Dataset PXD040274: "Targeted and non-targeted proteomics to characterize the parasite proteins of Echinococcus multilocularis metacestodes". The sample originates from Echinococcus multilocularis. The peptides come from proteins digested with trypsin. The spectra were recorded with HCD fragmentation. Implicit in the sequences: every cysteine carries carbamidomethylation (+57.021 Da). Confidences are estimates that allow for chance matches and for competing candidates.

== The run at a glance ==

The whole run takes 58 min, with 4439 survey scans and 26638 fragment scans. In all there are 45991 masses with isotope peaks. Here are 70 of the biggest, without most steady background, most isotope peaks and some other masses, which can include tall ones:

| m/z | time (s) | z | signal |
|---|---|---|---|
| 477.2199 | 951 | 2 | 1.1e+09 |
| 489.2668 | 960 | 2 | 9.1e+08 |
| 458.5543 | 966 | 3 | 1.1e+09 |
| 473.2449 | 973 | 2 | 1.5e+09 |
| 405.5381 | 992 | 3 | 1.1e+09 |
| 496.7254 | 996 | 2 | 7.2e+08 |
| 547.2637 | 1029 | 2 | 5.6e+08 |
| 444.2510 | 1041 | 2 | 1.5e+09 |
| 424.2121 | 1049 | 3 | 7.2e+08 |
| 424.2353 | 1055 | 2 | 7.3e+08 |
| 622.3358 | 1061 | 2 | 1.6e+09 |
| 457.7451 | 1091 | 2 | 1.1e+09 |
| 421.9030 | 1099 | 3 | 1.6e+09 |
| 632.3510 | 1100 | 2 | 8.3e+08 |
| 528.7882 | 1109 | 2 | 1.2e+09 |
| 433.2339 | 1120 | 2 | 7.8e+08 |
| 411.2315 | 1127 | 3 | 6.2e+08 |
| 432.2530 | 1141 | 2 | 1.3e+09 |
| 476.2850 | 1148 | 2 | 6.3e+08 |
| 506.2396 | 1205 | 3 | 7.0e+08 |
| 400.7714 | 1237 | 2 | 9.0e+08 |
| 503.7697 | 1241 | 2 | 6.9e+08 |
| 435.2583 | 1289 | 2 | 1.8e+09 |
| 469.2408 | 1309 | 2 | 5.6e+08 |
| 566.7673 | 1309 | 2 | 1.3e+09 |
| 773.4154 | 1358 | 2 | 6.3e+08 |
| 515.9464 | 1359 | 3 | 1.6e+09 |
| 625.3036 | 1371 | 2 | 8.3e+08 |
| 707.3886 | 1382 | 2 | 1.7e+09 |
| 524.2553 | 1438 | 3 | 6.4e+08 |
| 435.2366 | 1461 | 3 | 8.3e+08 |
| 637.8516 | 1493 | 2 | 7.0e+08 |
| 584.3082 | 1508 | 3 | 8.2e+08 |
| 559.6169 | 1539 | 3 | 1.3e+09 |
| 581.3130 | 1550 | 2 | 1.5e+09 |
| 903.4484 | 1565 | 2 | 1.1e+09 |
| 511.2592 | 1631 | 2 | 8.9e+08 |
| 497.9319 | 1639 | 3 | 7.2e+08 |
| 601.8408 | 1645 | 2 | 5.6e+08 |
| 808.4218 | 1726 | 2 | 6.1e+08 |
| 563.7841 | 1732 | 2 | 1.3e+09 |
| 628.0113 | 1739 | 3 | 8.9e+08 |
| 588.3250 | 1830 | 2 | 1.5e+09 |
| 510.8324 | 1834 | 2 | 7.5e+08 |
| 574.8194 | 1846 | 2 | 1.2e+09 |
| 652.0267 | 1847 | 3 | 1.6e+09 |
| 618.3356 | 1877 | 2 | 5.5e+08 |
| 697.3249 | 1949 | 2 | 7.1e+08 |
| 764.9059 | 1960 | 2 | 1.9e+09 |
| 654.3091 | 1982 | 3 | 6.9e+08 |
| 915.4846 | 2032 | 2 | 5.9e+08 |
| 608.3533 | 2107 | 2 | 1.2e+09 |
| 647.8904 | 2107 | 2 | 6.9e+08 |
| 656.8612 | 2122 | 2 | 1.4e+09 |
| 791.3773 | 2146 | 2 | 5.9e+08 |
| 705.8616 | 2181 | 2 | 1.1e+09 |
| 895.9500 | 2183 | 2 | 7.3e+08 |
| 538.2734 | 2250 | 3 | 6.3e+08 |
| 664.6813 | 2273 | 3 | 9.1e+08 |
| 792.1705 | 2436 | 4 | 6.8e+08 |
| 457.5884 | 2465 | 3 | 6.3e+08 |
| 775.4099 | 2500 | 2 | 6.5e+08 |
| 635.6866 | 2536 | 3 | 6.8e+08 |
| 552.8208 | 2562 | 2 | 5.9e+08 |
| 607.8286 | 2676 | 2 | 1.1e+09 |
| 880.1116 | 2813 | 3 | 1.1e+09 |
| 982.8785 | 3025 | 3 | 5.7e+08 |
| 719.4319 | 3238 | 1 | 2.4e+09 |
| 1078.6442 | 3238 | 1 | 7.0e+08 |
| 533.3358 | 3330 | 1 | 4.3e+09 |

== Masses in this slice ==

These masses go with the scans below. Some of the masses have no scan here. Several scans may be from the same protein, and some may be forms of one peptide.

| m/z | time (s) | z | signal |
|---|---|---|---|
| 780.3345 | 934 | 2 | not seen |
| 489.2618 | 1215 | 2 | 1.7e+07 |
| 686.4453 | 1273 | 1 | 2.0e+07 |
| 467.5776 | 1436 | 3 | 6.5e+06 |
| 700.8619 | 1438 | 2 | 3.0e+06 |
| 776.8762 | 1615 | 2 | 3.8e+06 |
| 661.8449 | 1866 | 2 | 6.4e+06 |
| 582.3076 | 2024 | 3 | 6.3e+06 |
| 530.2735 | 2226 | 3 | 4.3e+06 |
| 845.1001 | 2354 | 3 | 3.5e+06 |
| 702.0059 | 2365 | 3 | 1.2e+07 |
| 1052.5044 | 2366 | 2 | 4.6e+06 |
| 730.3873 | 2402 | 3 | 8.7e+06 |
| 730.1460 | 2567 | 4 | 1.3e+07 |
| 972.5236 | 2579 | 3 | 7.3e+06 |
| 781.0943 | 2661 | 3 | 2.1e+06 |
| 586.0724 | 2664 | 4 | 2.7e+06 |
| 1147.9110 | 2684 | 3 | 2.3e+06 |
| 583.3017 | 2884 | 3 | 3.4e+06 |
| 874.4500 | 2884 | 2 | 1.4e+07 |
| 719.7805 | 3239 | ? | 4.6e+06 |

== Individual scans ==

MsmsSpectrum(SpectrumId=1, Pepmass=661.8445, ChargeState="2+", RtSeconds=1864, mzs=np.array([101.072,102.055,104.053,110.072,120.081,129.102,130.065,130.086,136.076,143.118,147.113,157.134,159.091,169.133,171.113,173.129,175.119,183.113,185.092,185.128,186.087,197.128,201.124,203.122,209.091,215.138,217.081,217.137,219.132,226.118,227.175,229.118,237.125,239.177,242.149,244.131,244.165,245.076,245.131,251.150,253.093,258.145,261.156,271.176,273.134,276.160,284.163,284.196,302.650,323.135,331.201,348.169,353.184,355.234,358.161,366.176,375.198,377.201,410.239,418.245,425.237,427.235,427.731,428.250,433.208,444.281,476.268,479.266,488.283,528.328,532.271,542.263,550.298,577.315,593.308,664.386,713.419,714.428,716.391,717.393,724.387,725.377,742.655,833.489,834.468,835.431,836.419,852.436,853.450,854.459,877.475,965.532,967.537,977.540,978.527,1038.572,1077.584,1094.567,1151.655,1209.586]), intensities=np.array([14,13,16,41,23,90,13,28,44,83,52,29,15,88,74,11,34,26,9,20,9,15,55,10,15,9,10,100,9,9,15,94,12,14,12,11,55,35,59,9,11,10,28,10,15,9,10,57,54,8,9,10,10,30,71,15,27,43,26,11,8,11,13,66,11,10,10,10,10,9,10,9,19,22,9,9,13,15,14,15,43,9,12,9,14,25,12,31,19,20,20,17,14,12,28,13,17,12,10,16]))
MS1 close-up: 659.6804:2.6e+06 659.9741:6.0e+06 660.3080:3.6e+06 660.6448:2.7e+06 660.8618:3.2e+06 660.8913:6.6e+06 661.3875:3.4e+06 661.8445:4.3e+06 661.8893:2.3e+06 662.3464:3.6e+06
Fragment ions: b2 at 229.12, y1-H2O at 129.10, b3 at 358.16, a2 at 201.12, y1 at 147.11, y3 at 377.20, y6 at 724.39, y7 at 852.44, y1-NH3 at 130.09, y7-NH3 at 835.43, imm(F) at 120.08, y5 at 577.32, y8 at 965.53, y10 at 1209.59, imm(Q) at 101.07, imm(E) at 102.06, y9 at 1094.57, y4 at 476.27, y2-H2O at 258.15, y2 at 276.16
Possible sequences:
- IDELQFTVTEK (99%)

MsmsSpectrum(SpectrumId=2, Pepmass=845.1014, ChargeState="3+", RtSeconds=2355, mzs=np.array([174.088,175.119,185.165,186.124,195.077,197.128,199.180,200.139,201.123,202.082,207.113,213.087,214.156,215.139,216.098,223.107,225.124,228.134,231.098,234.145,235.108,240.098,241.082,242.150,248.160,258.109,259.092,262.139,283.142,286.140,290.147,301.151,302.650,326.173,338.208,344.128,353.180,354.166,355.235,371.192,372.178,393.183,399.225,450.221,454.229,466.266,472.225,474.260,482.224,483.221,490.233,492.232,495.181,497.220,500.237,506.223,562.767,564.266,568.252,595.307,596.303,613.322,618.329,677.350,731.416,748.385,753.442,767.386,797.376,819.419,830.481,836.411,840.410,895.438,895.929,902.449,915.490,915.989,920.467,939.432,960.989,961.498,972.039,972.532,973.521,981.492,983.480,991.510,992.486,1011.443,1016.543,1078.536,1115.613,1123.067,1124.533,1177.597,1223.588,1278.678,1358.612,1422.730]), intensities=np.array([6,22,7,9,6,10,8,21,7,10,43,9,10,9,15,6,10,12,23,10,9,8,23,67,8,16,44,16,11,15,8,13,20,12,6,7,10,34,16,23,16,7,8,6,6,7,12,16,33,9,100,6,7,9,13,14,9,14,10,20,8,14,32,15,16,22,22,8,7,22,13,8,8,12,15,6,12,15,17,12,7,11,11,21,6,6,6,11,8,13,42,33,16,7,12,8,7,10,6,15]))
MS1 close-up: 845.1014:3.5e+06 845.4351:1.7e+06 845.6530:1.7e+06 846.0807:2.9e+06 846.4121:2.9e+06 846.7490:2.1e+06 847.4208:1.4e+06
Fragment ions: y4 at 490.23, b2 at 259.09, y9 at 1016.54, b3-H2O at 354.17, b4-H2O at 482.22, y5 at 618.33, int ELQ at 371.19, a2 at 231.10, b2-H2O at 241.08, b5-H2O at 595.31, y6 at 731.42, y10 at 1115.61, int LQL at 355.24, b3 at 372.18, y2 at 262.14, y16-NH3++ at 895.93, int VGE at 286.14, y13 at 1422.73, b5 at 613.32, b4 at 500.24, y7 at 830.48, y5-NH3++ at 301.15, y4-H2O at 472.23, y16-H2O++ at 895.44, y17++ M+1 at 961.50, y11 at 1278.68, int ELQ-H2O at 353.18, int GEVI at 399.23, y15++ at 840.41, y14-NH3++ at 767.39, y17++ at 960.99, y3 at 393.18, int PMD at 344.13
Possible sequences:
- EELQLLQEQGSYVGEVIKPMDK (99%)

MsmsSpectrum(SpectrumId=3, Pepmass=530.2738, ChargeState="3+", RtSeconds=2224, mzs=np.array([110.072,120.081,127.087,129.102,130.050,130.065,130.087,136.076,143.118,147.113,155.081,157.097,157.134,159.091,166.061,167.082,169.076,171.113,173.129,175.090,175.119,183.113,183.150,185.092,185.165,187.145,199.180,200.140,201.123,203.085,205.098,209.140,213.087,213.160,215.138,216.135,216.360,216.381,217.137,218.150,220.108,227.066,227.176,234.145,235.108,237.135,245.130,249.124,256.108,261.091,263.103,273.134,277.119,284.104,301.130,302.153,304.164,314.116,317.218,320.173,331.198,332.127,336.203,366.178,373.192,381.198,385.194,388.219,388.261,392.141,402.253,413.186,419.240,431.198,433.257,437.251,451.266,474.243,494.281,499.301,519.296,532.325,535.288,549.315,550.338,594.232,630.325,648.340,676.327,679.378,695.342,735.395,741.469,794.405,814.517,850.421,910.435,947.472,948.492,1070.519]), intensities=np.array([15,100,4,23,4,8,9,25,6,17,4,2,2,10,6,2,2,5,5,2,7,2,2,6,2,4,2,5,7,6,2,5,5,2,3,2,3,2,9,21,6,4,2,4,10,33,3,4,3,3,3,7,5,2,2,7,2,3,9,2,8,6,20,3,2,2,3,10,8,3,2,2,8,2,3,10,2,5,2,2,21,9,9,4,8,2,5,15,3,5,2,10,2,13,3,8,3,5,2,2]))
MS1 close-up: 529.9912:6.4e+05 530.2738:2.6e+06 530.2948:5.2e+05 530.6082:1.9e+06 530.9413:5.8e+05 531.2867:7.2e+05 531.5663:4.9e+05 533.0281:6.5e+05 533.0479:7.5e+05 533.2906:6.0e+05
Fragment ions: imm(F) at 120.08, b2 at 237.14, y1-H2O at 129.10, y5 at 519.30, y2 at 218.15, b3 at 336.20, y1 at 147.11, imm(H) at 110.07, y6 at 648.34, b7 at 794.41, b4 at 437.25, int DF-CO at 235.11, y3 at 317.22, y1-NH3 at 130.09, b5-H2O at 532.33, b4-H2O at 419.24, b5 at 550.34, y2-NH3 at 201.12, int MAV at 302.15, int EMA at 332.13, int MA at 203.09, int AV-CO at 143.12, int FE at 277.12, y6-H2O at 630.33, y2-H2O at 200.14, b6 at 679.38, int AV at 171.11, a2 at 209.14, int FE-CO at 249.12, int TL-CO at 187.15, int EMA-H2O at 314.12, int TL at 215.14, int DF at 263.10, int EM at 261.09, y8 at 910.44, b9 at 1070.52, int MA-CO at 175.09, int HVTL at 451.27, int MAVA at 373.19, int EMAV at 431.20
Possible sequences:
- VHVTLEDFEMAVAK (99%)
Likely also present: IPDWFLNR (2+, m/z 530.78): y1 at 175.12, y4 at 549.32, y5 at 735.40, y6 at 850.42, y7 at 947.47

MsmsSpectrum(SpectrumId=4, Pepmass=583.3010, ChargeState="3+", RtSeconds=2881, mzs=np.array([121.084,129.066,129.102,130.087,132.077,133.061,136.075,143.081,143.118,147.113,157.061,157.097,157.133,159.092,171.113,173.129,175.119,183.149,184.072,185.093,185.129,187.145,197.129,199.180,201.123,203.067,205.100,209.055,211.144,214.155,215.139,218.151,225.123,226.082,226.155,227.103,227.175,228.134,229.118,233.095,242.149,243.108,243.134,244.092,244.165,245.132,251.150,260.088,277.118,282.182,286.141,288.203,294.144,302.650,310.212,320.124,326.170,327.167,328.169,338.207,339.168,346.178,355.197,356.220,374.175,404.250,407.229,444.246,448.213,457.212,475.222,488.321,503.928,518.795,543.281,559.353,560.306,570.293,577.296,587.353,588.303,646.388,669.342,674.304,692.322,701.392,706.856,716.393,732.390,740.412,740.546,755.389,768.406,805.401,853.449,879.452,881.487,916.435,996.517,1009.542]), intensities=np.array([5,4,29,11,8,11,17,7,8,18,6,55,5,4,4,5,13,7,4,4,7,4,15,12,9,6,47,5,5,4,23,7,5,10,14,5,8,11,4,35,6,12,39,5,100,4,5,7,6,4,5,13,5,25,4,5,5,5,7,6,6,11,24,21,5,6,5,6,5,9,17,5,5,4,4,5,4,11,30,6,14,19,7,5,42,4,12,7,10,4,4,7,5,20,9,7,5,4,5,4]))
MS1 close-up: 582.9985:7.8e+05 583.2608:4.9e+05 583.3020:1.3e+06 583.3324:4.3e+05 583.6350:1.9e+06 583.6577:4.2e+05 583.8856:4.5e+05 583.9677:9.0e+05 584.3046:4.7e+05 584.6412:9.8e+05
Fragment ions: y2 at 244.17, a2 at 205.10, y6 at 692.32, b2 at 233.10, y5 at 577.30, y1-H2O at 129.10, y3-H2O at 355.20, int LEL at 356.22, y7 at 805.40, y1 at 147.11, b4 at 475.22, y2-H2O at 226.16, b5 at 588.30, y1-NH3 at 130.09, b5-H2O at 570.29, b3 at 346.18, b4-H2O at 457.21, b3-H2O at 328.17, int LEL-H2O at 338.21, y6-H2O at 674.30, int MLE at 374.18, int DGF at 320.12, int LDG at 286.14, b6 at 701.39, y8-NH3 at 916.44
Possible sequences:
- TMLELLNQLDGFEPK (99%)
Likely also present: SDGILGLYNGLSASLLR (3+, m/z 583.66): y1 at 175.12, b2 at 203.07, b3 at 260.09, y2 at 288.20, y4 at 488.32, y5 at 559.35, y6 at 646.39

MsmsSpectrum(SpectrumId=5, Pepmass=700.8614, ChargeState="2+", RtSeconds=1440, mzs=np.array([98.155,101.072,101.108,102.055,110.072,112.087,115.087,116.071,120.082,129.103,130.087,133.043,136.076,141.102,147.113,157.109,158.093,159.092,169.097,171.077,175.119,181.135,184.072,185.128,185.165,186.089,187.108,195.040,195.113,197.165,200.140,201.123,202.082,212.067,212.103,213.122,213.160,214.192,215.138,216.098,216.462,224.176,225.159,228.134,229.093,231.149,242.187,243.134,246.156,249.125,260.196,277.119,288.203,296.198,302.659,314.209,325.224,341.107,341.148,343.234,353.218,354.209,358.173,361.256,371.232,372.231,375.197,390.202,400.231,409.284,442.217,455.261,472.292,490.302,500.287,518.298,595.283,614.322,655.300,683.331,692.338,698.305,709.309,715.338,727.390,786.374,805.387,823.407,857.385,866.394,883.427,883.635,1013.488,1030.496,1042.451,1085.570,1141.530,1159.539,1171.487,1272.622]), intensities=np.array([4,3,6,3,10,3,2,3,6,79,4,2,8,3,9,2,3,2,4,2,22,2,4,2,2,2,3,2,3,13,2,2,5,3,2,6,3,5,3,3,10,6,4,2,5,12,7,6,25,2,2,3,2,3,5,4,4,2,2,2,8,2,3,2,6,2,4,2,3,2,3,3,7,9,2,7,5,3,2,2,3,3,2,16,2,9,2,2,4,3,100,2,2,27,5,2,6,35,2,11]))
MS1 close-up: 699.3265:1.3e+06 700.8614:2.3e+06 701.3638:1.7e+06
Fragment ions: y8 at 883.43, y10 at 1159.54, y9 at 1030.50, y2 at 246.16, y1 at 175.12, y6 at 715.34, y11 at 1272.62, a4 at 490.30, y7 at 786.37, b3-H2O at 353.22, b4 at 518.30, b2 at 242.19, int IE at 243.13, b2-H2O at 224.18, y10-H2O at 1141.53, a1 at 101.11, b3 at 371.23, imm(F) at 120.08, a2 at 214.19, y3 at 375.20, b2-NH3 at 225.16, int PA at 169.10, y1-NH3 at 158.09, y8-NH3 at 866.39, y6++ at 358.17, imm(R-NH3) at 112.09, y6-NH3 at 698.31, int PA-CO at 141.10, y8++ at 442.22, int EF at 277.12, imm(E) at 102.06, int IE-CO at 215.14, int PN at 212.10, int EF-CO at 249.13, int PNE at 341.15, y1-H2O at 157.11, b4-H2O at 500.29, int IEF at 390.20, a3 at 343.23
Possible sequences:
- KIEFPAPNEEAR (99%)

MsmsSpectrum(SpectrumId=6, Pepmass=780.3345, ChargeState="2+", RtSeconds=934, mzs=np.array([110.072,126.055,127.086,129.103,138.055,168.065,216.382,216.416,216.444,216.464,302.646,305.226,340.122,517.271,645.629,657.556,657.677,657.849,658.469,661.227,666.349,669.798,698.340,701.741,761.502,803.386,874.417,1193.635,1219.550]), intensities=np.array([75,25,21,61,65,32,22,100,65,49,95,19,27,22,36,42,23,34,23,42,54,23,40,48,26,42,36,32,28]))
Fragment ions: no ion series assigned
Possible sequences: unidentified

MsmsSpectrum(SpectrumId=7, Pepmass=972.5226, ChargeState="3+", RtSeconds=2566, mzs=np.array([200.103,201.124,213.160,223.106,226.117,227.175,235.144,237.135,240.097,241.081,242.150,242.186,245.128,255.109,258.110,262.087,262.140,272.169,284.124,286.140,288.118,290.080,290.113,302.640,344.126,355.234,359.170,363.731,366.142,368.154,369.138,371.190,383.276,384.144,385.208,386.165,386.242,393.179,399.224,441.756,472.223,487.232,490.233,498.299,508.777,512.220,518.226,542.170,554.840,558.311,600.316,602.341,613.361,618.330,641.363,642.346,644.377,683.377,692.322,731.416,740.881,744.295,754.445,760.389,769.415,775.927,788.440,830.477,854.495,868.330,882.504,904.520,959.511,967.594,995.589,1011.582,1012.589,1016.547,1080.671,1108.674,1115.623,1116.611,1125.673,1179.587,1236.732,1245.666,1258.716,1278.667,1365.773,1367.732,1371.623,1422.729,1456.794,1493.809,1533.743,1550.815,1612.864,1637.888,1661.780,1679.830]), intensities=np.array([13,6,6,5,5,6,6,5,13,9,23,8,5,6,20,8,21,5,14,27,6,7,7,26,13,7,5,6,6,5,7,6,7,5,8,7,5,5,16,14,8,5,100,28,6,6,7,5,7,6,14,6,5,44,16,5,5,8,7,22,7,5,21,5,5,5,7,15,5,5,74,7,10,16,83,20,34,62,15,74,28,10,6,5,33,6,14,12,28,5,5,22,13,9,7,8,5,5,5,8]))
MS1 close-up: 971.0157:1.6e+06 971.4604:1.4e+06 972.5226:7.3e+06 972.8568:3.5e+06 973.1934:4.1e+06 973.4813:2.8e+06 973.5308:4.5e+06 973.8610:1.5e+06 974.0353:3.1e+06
Relative to scan 2, the neutral mass is about 382.26 Da heavier. Shared peaks include that scan's y4, y5, y6, y7, y9, y10, y11 and y13. Shifted by that mass: that scan's b2 to 641.36 (b5 here), b3 to 754.45 (b6 here), b4 to 882.50 (b7 here), b5 to 995.59 (b8 here).
Fragment ions: y4 at 490.23, b8 at 995.59, b7 at 882.50, b9 at 1108.67, y9 at 1016.55, y5 at 618.33, b10 at 1236.73, y10 at 1115.62, b8++ at 498.30, b11 at 1365.77, int VGE at 286.14, int LQ at 242.15, y6 at 731.42, y13 at 1422.73, y2 at 262.14, b6 at 754.45, int QE at 258.11, a8 at 967.59, b5 at 641.36, int GEVI at 399.22, y7 at 830.48, b7++ at 441.76, y5-H2O at 600.32, int PMD at 344.13, int QE-H2O at 240.10, y11 at 1278.67, int IK at 242.19, int VGEV at 385.21, y15 at 1679.83, y4-H2O at 472.22, b9++ at 554.84, int QEQ at 386.17, int LQL at 355.23, b3 at 383.28, b2 at 227.18, y9++ at 508.78, int VI at 213.16, int ELQ at 371.19, y10++ at 558.31, int QEQ-H2O at 368.15, b13++ at 775.93, b14 at 1637.89, y3 at 393.18
Possible sequences:
- LLREELQLLQEQGSYVGEVIKPMDK (99%)

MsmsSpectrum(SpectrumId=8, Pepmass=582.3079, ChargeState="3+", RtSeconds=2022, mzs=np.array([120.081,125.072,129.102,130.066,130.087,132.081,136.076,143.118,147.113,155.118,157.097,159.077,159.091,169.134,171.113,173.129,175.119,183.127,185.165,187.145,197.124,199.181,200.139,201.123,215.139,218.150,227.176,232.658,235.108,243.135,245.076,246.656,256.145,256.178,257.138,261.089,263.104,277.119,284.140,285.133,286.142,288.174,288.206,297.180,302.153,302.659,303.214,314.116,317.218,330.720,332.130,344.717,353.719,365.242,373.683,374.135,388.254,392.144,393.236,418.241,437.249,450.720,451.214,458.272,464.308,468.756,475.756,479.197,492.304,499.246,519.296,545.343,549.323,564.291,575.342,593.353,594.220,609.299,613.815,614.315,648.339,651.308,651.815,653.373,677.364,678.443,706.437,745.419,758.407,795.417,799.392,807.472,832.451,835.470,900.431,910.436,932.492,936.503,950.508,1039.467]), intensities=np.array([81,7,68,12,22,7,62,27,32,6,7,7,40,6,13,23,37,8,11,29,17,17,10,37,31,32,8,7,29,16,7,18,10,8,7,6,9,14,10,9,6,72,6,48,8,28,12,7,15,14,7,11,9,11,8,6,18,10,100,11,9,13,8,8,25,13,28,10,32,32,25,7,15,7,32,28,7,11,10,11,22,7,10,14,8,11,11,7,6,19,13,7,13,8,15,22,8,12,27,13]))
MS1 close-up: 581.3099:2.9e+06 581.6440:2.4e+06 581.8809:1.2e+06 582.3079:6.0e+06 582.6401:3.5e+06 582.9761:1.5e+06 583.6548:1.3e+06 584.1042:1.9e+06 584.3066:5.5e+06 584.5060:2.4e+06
Against scan 3, this peptide measures about 156.10 Da heavier. Shared peaks include scan 3's y1, y2, y3, y5, y6 and y8. Moved by the same mass: scan 3's b2 to 393.24 (b3 here), b3 to 492.30 (b4 here), b4 to 593.35 (b5 here), b5 to 706.44 (b6 here), b6 to 835.47 (b7 here).
Fragment ions: b3 at 393.24, imm(F) at 120.08, b5-H2O++ at 288.17, y1-H2O at 129.10, b5++ at 297.18, y2-NH3 at 201.12, y2 at 218.15, y1 at 147.11, b4 at 492.30, b5-H2O at 575.34, int TL at 215.14, int TL-CO at 187.15, int DF-CO at 235.11, b8++ at 475.76, b5 at 593.35, b8 at 950.51, int AV-CO at 143.12, a4 at 464.31, y5 at 519.30, y6 at 648.34, y1-NH3 at 130.09, y8 at 910.44, b4++ at 246.66, y4 at 388.25, b3++ at 197.12, int LE at 243.14, y3 at 317.22, int FE at 277.12, int AV at 171.11, y9 at 1039.47, b7++ at 418.24, a3 at 365.24, b10++ M+1 at 614.32, b6 at 706.44, a6 at 678.44, b6-H2O++ at 344.72, int EDF at 392.14, b10++ at 613.82, int FEMA at 479.20, y2-H2O at 200.14, int VHVT at 437.25, b6++ at 353.72, int DF at 263.10, b8-H2O at 932.49, b2 at 256.18, b7 at 835.47, int MAV at 302.15, int EMA-H2O at 314.12, int ED at 245.08, int EMA at 332.13, int EDF-H2O at 374.14, int EM at 261.09
Possible sequences:
- RVHVTLEDFEMAVAK (99%)

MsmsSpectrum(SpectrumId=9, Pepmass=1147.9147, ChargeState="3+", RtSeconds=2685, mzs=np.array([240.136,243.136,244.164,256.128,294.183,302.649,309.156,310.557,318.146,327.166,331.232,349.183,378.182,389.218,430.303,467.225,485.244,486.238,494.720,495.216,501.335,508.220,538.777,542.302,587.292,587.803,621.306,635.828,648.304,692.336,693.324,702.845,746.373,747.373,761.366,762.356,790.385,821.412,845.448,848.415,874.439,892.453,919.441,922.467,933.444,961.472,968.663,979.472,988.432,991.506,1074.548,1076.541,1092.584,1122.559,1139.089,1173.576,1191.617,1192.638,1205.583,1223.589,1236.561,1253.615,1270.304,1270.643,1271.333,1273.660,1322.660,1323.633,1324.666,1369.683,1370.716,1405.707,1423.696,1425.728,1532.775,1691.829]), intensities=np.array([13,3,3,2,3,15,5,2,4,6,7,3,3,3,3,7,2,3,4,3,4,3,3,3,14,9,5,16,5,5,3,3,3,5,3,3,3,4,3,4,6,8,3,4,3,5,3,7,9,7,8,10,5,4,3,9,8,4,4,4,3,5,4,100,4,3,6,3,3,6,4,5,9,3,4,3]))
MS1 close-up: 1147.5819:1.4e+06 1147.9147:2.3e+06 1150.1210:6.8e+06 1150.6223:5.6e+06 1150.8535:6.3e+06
Fragment ions: no ion series assigned
Possible sequences: unassigned

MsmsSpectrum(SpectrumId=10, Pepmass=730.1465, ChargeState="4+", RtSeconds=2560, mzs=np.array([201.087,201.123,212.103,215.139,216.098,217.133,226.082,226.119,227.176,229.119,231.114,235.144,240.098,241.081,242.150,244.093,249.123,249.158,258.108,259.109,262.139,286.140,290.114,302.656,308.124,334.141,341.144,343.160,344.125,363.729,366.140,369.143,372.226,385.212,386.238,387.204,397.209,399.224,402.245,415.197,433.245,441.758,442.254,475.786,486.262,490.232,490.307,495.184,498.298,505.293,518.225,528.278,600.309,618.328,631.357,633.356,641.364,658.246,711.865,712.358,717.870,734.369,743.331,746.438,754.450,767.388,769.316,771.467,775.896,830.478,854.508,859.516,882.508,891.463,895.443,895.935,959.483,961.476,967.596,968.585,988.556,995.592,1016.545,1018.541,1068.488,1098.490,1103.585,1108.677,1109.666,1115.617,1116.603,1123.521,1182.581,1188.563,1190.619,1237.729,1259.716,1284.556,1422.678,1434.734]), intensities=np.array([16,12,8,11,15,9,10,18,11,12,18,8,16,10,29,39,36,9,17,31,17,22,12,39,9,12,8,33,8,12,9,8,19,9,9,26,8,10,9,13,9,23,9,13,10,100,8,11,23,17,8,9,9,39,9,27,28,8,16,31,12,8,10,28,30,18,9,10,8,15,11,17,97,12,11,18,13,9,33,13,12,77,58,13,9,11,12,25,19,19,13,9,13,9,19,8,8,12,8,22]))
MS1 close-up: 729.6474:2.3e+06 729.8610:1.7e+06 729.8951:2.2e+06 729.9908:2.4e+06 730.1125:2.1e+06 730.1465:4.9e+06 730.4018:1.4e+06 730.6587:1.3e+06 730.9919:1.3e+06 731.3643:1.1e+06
Fragment ions: y4 at 490.23, b7 at 882.51, b8 at 995.59, y9 at 1016.55, y5 at 618.33, a8 at 967.60, b6 at 754.45, b5 at 641.36, b9 at 1108.68, b8++ at 498.30, b7++ at 441.76, int VGE at 286.14, y10 at 1115.62, y14-NH3++ at 767.39, y16-NH3++ at 895.94, y2 at 262.14, y13++ at 711.87, y7 at 830.48, int REE at 415.20, int GSY-H2O at 290.11, a7 at 854.51, b2 at 227.18, y16-H2O++ at 895.44, int GEVI at 399.22, int GSY at 308.12, b7-NH3++ at 433.25, y5-H2O at 600.31, int LREE at 528.28, y14++ at 775.90, int PMD at 344.13
Possible sequences:
- LLREELQLLQEQGSYVGEVIKPMDK with an M+2 precursor (95%)

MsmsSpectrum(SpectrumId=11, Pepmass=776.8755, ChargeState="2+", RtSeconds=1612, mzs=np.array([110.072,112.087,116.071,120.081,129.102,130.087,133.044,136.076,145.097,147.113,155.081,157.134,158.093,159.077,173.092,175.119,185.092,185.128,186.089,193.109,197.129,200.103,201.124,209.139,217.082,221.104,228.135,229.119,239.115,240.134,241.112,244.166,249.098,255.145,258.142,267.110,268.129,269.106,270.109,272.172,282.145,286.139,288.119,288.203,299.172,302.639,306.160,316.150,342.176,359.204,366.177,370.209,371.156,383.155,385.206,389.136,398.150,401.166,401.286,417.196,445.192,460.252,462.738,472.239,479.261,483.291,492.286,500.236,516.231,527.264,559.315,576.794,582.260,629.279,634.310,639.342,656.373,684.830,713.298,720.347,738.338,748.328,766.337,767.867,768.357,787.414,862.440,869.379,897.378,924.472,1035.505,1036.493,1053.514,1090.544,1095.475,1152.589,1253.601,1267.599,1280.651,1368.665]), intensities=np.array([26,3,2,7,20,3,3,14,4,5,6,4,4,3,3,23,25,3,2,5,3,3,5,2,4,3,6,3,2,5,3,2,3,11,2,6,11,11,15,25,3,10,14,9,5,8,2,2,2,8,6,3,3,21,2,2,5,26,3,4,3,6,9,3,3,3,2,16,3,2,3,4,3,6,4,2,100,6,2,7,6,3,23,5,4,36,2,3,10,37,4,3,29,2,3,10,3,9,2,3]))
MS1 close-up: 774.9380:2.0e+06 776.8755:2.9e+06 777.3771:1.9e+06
Fragment ions: y6 at 656.37, y8 at 924.47, y7 at 787.41, y9 at 1053.51, b4 at 401.17, imm(H) at 110.07, b2 at 185.09, y2 at 272.17, b7 at 766.34, y1 at 175.12, b4-H2O at 383.16, b5 at 500.24, int ATD-H2O at 270.11, int ATD at 288.12, int HM at 269.11, b3-H2O at 268.13, y2-NH3 at 255.15, b8 at 897.38, b3 at 286.14, y10 at 1152.59, y8++ at 462.74, y11 at 1267.60, y3 at 359.20, y13++ at 720.35, y12++ at 684.83, b6 at 629.28, y4 at 460.25, int EH at 267.11, int AT-H2O at 155.08, a7 at 738.34, int VEH at 366.18, int EHM at 398.15, precursor-H2O++ at 767.87, int VT at 201.12, precursor-NH3++ at 768.36, y1-NH3 at 158.09, int AT-CO at 145.10, y9-H2O at 1035.51, int TD at 217.08, y10++ at 576.79, y11++ at 634.31, int VE at 229.12, y5 at 559.32, a5 at 472.24, b7-H2O at 748.33, int PV at 197.13, y12 at 1368.67, a8 at 869.38, int AT at 173.09, imm(R-NH3) at 112.09, int TDVE at 445.19, int HM-CO at 241.11, int EH-H2O at 249.10, y9-NH3 at 1036.49, y7-H2O++ at 385.21, y9++ at 527.26, y6-NH3 at 639.34, int EH-CO at 239.12, int TDV at 316.15, a3 at 258.14, y3-NH3 at 342.18
Possible sequences:
- [Acetyl]-AATDVEHMPVTSPR (99%)

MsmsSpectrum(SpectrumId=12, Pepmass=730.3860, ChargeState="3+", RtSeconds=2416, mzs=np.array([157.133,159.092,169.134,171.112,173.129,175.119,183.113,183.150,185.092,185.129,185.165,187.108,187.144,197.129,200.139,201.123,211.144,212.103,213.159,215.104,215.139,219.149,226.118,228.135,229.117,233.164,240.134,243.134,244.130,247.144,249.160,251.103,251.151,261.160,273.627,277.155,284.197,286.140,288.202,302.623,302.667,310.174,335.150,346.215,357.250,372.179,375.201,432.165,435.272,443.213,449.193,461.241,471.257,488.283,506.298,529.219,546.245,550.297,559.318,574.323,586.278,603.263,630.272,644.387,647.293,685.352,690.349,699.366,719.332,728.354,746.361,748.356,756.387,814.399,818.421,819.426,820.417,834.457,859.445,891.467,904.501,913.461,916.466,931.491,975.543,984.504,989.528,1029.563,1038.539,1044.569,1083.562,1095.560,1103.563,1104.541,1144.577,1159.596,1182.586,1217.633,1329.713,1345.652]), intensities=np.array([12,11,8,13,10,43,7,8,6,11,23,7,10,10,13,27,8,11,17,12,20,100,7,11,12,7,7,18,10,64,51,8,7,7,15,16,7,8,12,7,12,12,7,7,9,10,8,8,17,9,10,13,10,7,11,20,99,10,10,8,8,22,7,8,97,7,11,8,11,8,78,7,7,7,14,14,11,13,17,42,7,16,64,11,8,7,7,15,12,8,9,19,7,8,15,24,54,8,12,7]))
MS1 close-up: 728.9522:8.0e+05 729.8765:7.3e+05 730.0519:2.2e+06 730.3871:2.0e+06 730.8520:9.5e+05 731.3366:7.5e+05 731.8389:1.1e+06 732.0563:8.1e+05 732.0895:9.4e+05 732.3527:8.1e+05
Fragment ions: a2 at 219.15, y4 at 546.25, y5 at 647.29, y6 at 746.36, b2 at 247.14, y8 at 916.47, y1 at 175.12, int VT at 201.12, b10 at 1159.60, int LV-CO at 185.17, y4-NH3 at 529.22, y7 at 859.45, int LV at 213.16, y4++ at 273.63, y10 at 1144.58, int NI-CO at 200.14, int IG at 171.11, b4 at 461.24, int DI at 229.12, int VD at 215.10, b12 at 1329.71, b8 at 931.49, int PN at 212.10, int NI at 228.14, y3 at 449.19, int VT-CO at 173.13, int IDKN at 471.26, int DK at 244.13, int VDID at 443.21, b9 at 1044.57, int DIG at 286.14, y6-H2O at 728.35, y3-NH3 at 432.17, b5 at 574.32, y2 at 335.15, int VT-H2O at 183.11, int VD-CO at 187.11, y5-NH3 at 630.27, b3 at 346.22, int IGL at 284.20
Possible sequences:
- FVVDIDKNIDIGLVTPNCR with an M+1 precursor (99%)

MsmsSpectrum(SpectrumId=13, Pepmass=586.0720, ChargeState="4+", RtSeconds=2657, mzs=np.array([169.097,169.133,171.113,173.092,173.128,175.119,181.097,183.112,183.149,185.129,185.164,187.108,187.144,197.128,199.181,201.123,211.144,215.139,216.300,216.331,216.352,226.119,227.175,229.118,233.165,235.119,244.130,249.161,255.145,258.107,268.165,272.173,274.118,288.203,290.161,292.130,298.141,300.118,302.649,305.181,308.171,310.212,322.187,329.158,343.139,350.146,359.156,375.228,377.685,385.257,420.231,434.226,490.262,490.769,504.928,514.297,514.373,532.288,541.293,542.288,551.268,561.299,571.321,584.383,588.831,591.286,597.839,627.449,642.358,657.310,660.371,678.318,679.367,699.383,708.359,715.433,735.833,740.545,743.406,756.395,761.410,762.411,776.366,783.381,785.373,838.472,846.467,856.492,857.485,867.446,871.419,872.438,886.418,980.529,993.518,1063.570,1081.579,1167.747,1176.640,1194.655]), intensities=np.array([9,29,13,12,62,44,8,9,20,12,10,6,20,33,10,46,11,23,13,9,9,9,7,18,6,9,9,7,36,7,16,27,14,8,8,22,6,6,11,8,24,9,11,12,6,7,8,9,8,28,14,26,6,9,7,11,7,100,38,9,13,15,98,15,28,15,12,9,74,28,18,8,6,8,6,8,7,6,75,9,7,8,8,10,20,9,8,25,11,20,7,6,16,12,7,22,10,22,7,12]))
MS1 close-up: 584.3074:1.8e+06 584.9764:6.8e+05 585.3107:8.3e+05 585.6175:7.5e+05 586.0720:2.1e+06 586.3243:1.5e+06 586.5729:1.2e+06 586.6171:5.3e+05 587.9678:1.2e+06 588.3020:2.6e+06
Fragment ions: b10-H2O++ at 532.29, y5 at 571.32, y7 at 743.41, y6 at 642.36, y1 at 175.12, b10++ at 541.29, y2-NH3 at 255.15, int LT-H2O at 197.13, y3 at 385.26, b6 at 657.31, b11-H2O++ at 588.83, y2 at 272.17, b8++ at 434.23, y8 at 856.49, b3 at 308.17, int LT at 215.14, b10-H2O at 1063.57, int YQ at 292.13, int LT-CO at 187.14, int PL-CO at 183.15, b8 at 867.45, y8-NH3++ at 420.23, b2 at 171.11, int TA at 173.09, b11++ at 597.84, b9 at 980.53, b6++ at 329.16, b11 at 1194.66, int PL at 211.14, y4 at 514.30, int LL-CO at 199.18, b10 at 1081.58, b5 at 542.29, y8-H2O at 838.47, int HP at 235.12, b9++ at 490.77, b3-H2O at 290.16, b7++ at 377.69, int TAGE at 359.16, int AGE at 258.11, int PHD at 350.15, int LL at 227.18, b11-H2O at 1176.64, b12++ at 679.37
Possible sequences:
- AVHPHDPLLTLYQLTAGEIPR (99%)

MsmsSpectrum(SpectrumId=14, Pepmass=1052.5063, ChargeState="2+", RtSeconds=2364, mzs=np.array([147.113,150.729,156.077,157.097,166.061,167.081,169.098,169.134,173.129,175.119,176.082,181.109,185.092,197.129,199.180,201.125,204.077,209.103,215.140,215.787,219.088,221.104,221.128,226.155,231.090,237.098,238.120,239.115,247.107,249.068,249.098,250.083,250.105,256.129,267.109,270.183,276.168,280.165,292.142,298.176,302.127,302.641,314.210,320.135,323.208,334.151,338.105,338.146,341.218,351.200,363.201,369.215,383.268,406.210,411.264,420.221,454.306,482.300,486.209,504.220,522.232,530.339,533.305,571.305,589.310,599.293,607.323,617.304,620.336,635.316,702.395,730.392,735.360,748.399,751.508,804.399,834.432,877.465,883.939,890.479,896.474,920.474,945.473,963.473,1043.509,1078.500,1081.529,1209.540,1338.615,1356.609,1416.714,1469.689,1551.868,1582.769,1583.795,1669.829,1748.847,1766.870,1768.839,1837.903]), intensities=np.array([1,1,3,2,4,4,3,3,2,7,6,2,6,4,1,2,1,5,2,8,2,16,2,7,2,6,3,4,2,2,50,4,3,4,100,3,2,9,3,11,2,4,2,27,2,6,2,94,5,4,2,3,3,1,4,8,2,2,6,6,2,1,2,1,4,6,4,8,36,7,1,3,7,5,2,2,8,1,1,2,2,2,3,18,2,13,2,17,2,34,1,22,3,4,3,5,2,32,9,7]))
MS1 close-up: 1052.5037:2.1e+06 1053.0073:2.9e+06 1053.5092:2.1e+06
Fragment ions: b2 at 267.11, b3 at 338.15, b2-H2O at 249.10, y6 at 620.34, y12 at 1356.61, y16 at 1766.87, b3-H2O at 320.14, y13 at 1469.69, y9 at 963.47, y11 at 1209.54, y10 at 1078.50, int PSI at 298.18, int PSI-H2O at 280.17, b6-H2O at 617.30, y4 at 420.22, y8 at 834.43, y7 at 735.36, b6 at 635.32, y17 at 1837.90, y1 at 175.12, int PS at 185.09, b5-H2O at 504.22, b7 at 748.40, int HA at 209.10, y14 at 1582.77, int PS-H2O at 167.08, int APS at 256.13, a6 at 607.32, a2 at 239.12, b7-H2O at 730.39, int APSI at 369.22, int APS-H2O at 238.12, int AP at 169.10, y9-H2O at 945.47, int SI at 201.13, precursor-H2O++ at 1043.51, y3 at 363.20, b5 at 522.23, int SII at 314.21, int PS-CO at 157.10, int HA-CO at 181.11, y2 at 276.17, y5 at 533.31, int SI-CO at 173.13, y16-H2O at 1748.85, b8-H2O at 877.47, y16++ at 883.94
Possible sequences:
- EHAPSIIFMDEVDSIGSTR (99%)

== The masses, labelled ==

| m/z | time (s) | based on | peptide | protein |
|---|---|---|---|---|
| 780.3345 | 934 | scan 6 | unknown | - |
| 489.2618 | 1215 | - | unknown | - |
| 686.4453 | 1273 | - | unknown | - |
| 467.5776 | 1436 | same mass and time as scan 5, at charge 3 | KIEFPAPNEEAR | 26S proteasome regulatory subunit 8 (A0A068Y0N0) |
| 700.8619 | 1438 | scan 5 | KIEFPAPNEEAR | 26S proteasome regulatory subunit 8 (A0A068Y0N0) |
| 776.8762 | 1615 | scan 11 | [Acetyl]-AATDVEHMPVTSPR | 26S proteasome regulatory subunit 8 (A0A068Y0N0) |
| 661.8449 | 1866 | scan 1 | IDELQFTVTEK | 26S proteasome regulatory subunit 8 (A0A068Y0N0) |
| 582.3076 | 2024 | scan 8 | RVHVTLEDFEMAVAK | 26S proteasome regulatory subunit 8 (A0A068Y0N0) |
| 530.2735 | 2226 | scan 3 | VHVTLEDFEMAVAK | 26S proteasome regulatory subunit 8 (A0A068Y0N0) |
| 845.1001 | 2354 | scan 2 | EELQLLQEQGSYVGEVIKPMDK | 26S proteasome regulatory subunit 8 (A0A068Y0N0) |
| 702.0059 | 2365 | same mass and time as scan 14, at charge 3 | EHAPSIIFMDEVDSIGSTR | 26S proteasome regulatory subunit 8 (A0A068Y0N0) |
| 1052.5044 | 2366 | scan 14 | EHAPSIIFMDEVDSIGSTR | 26S proteasome regulatory subunit 8 (A0A068Y0N0) |
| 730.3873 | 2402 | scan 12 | FVVDIDKNIDIGLVTPNCR with an M+1 precursor | 26S proteasome regulatory subunit 8 (A0A068Y0N0) |
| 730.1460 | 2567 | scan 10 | LLREELQLLQEQGSYVGEVIKPMDK with an M+2 precursor | 26S proteasome regulatory subunit 8 (A0A068Y0N0) |
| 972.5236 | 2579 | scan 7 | LLREELQLLQEQGSYVGEVIKPMDK | 26S proteasome regulatory subunit 8 (A0A068Y0N0) |
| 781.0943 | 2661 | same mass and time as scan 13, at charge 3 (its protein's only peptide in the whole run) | AVHPHDPLLTLYQLTAGEIPR | Protein transport protein sec16a (A0A087W0I2) (rests on one peptide) |
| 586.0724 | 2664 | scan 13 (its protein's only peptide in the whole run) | AVHPHDPLLTLYQLTAGEIPR | Protein transport protein sec16a (A0A087W0I2) (rests on one peptide) |
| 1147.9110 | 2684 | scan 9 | unknown | - |
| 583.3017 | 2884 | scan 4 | TMLELLNQLDGFEPK | 26S proteasome regulatory subunit 8 (A0A068Y0N0) |
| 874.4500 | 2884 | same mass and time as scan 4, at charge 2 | TMLELLNQLDGFEPK | 26S proteasome regulatory subunit 8 (A0A068Y0N0) |
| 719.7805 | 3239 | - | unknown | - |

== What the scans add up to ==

- Scans 1, 2, 3, 4, 5, 7, 8, 10, 11, 12 and 14: 10 peptides of 26S proteasome regulatory subunit 8 (EmuJ_001187600, A0A068Y0N0). These scans cover residues 2-15, 52-62, 82-106, 119-137, 264-282, 296-310, 338-349 and 399-413 of its 430 residues.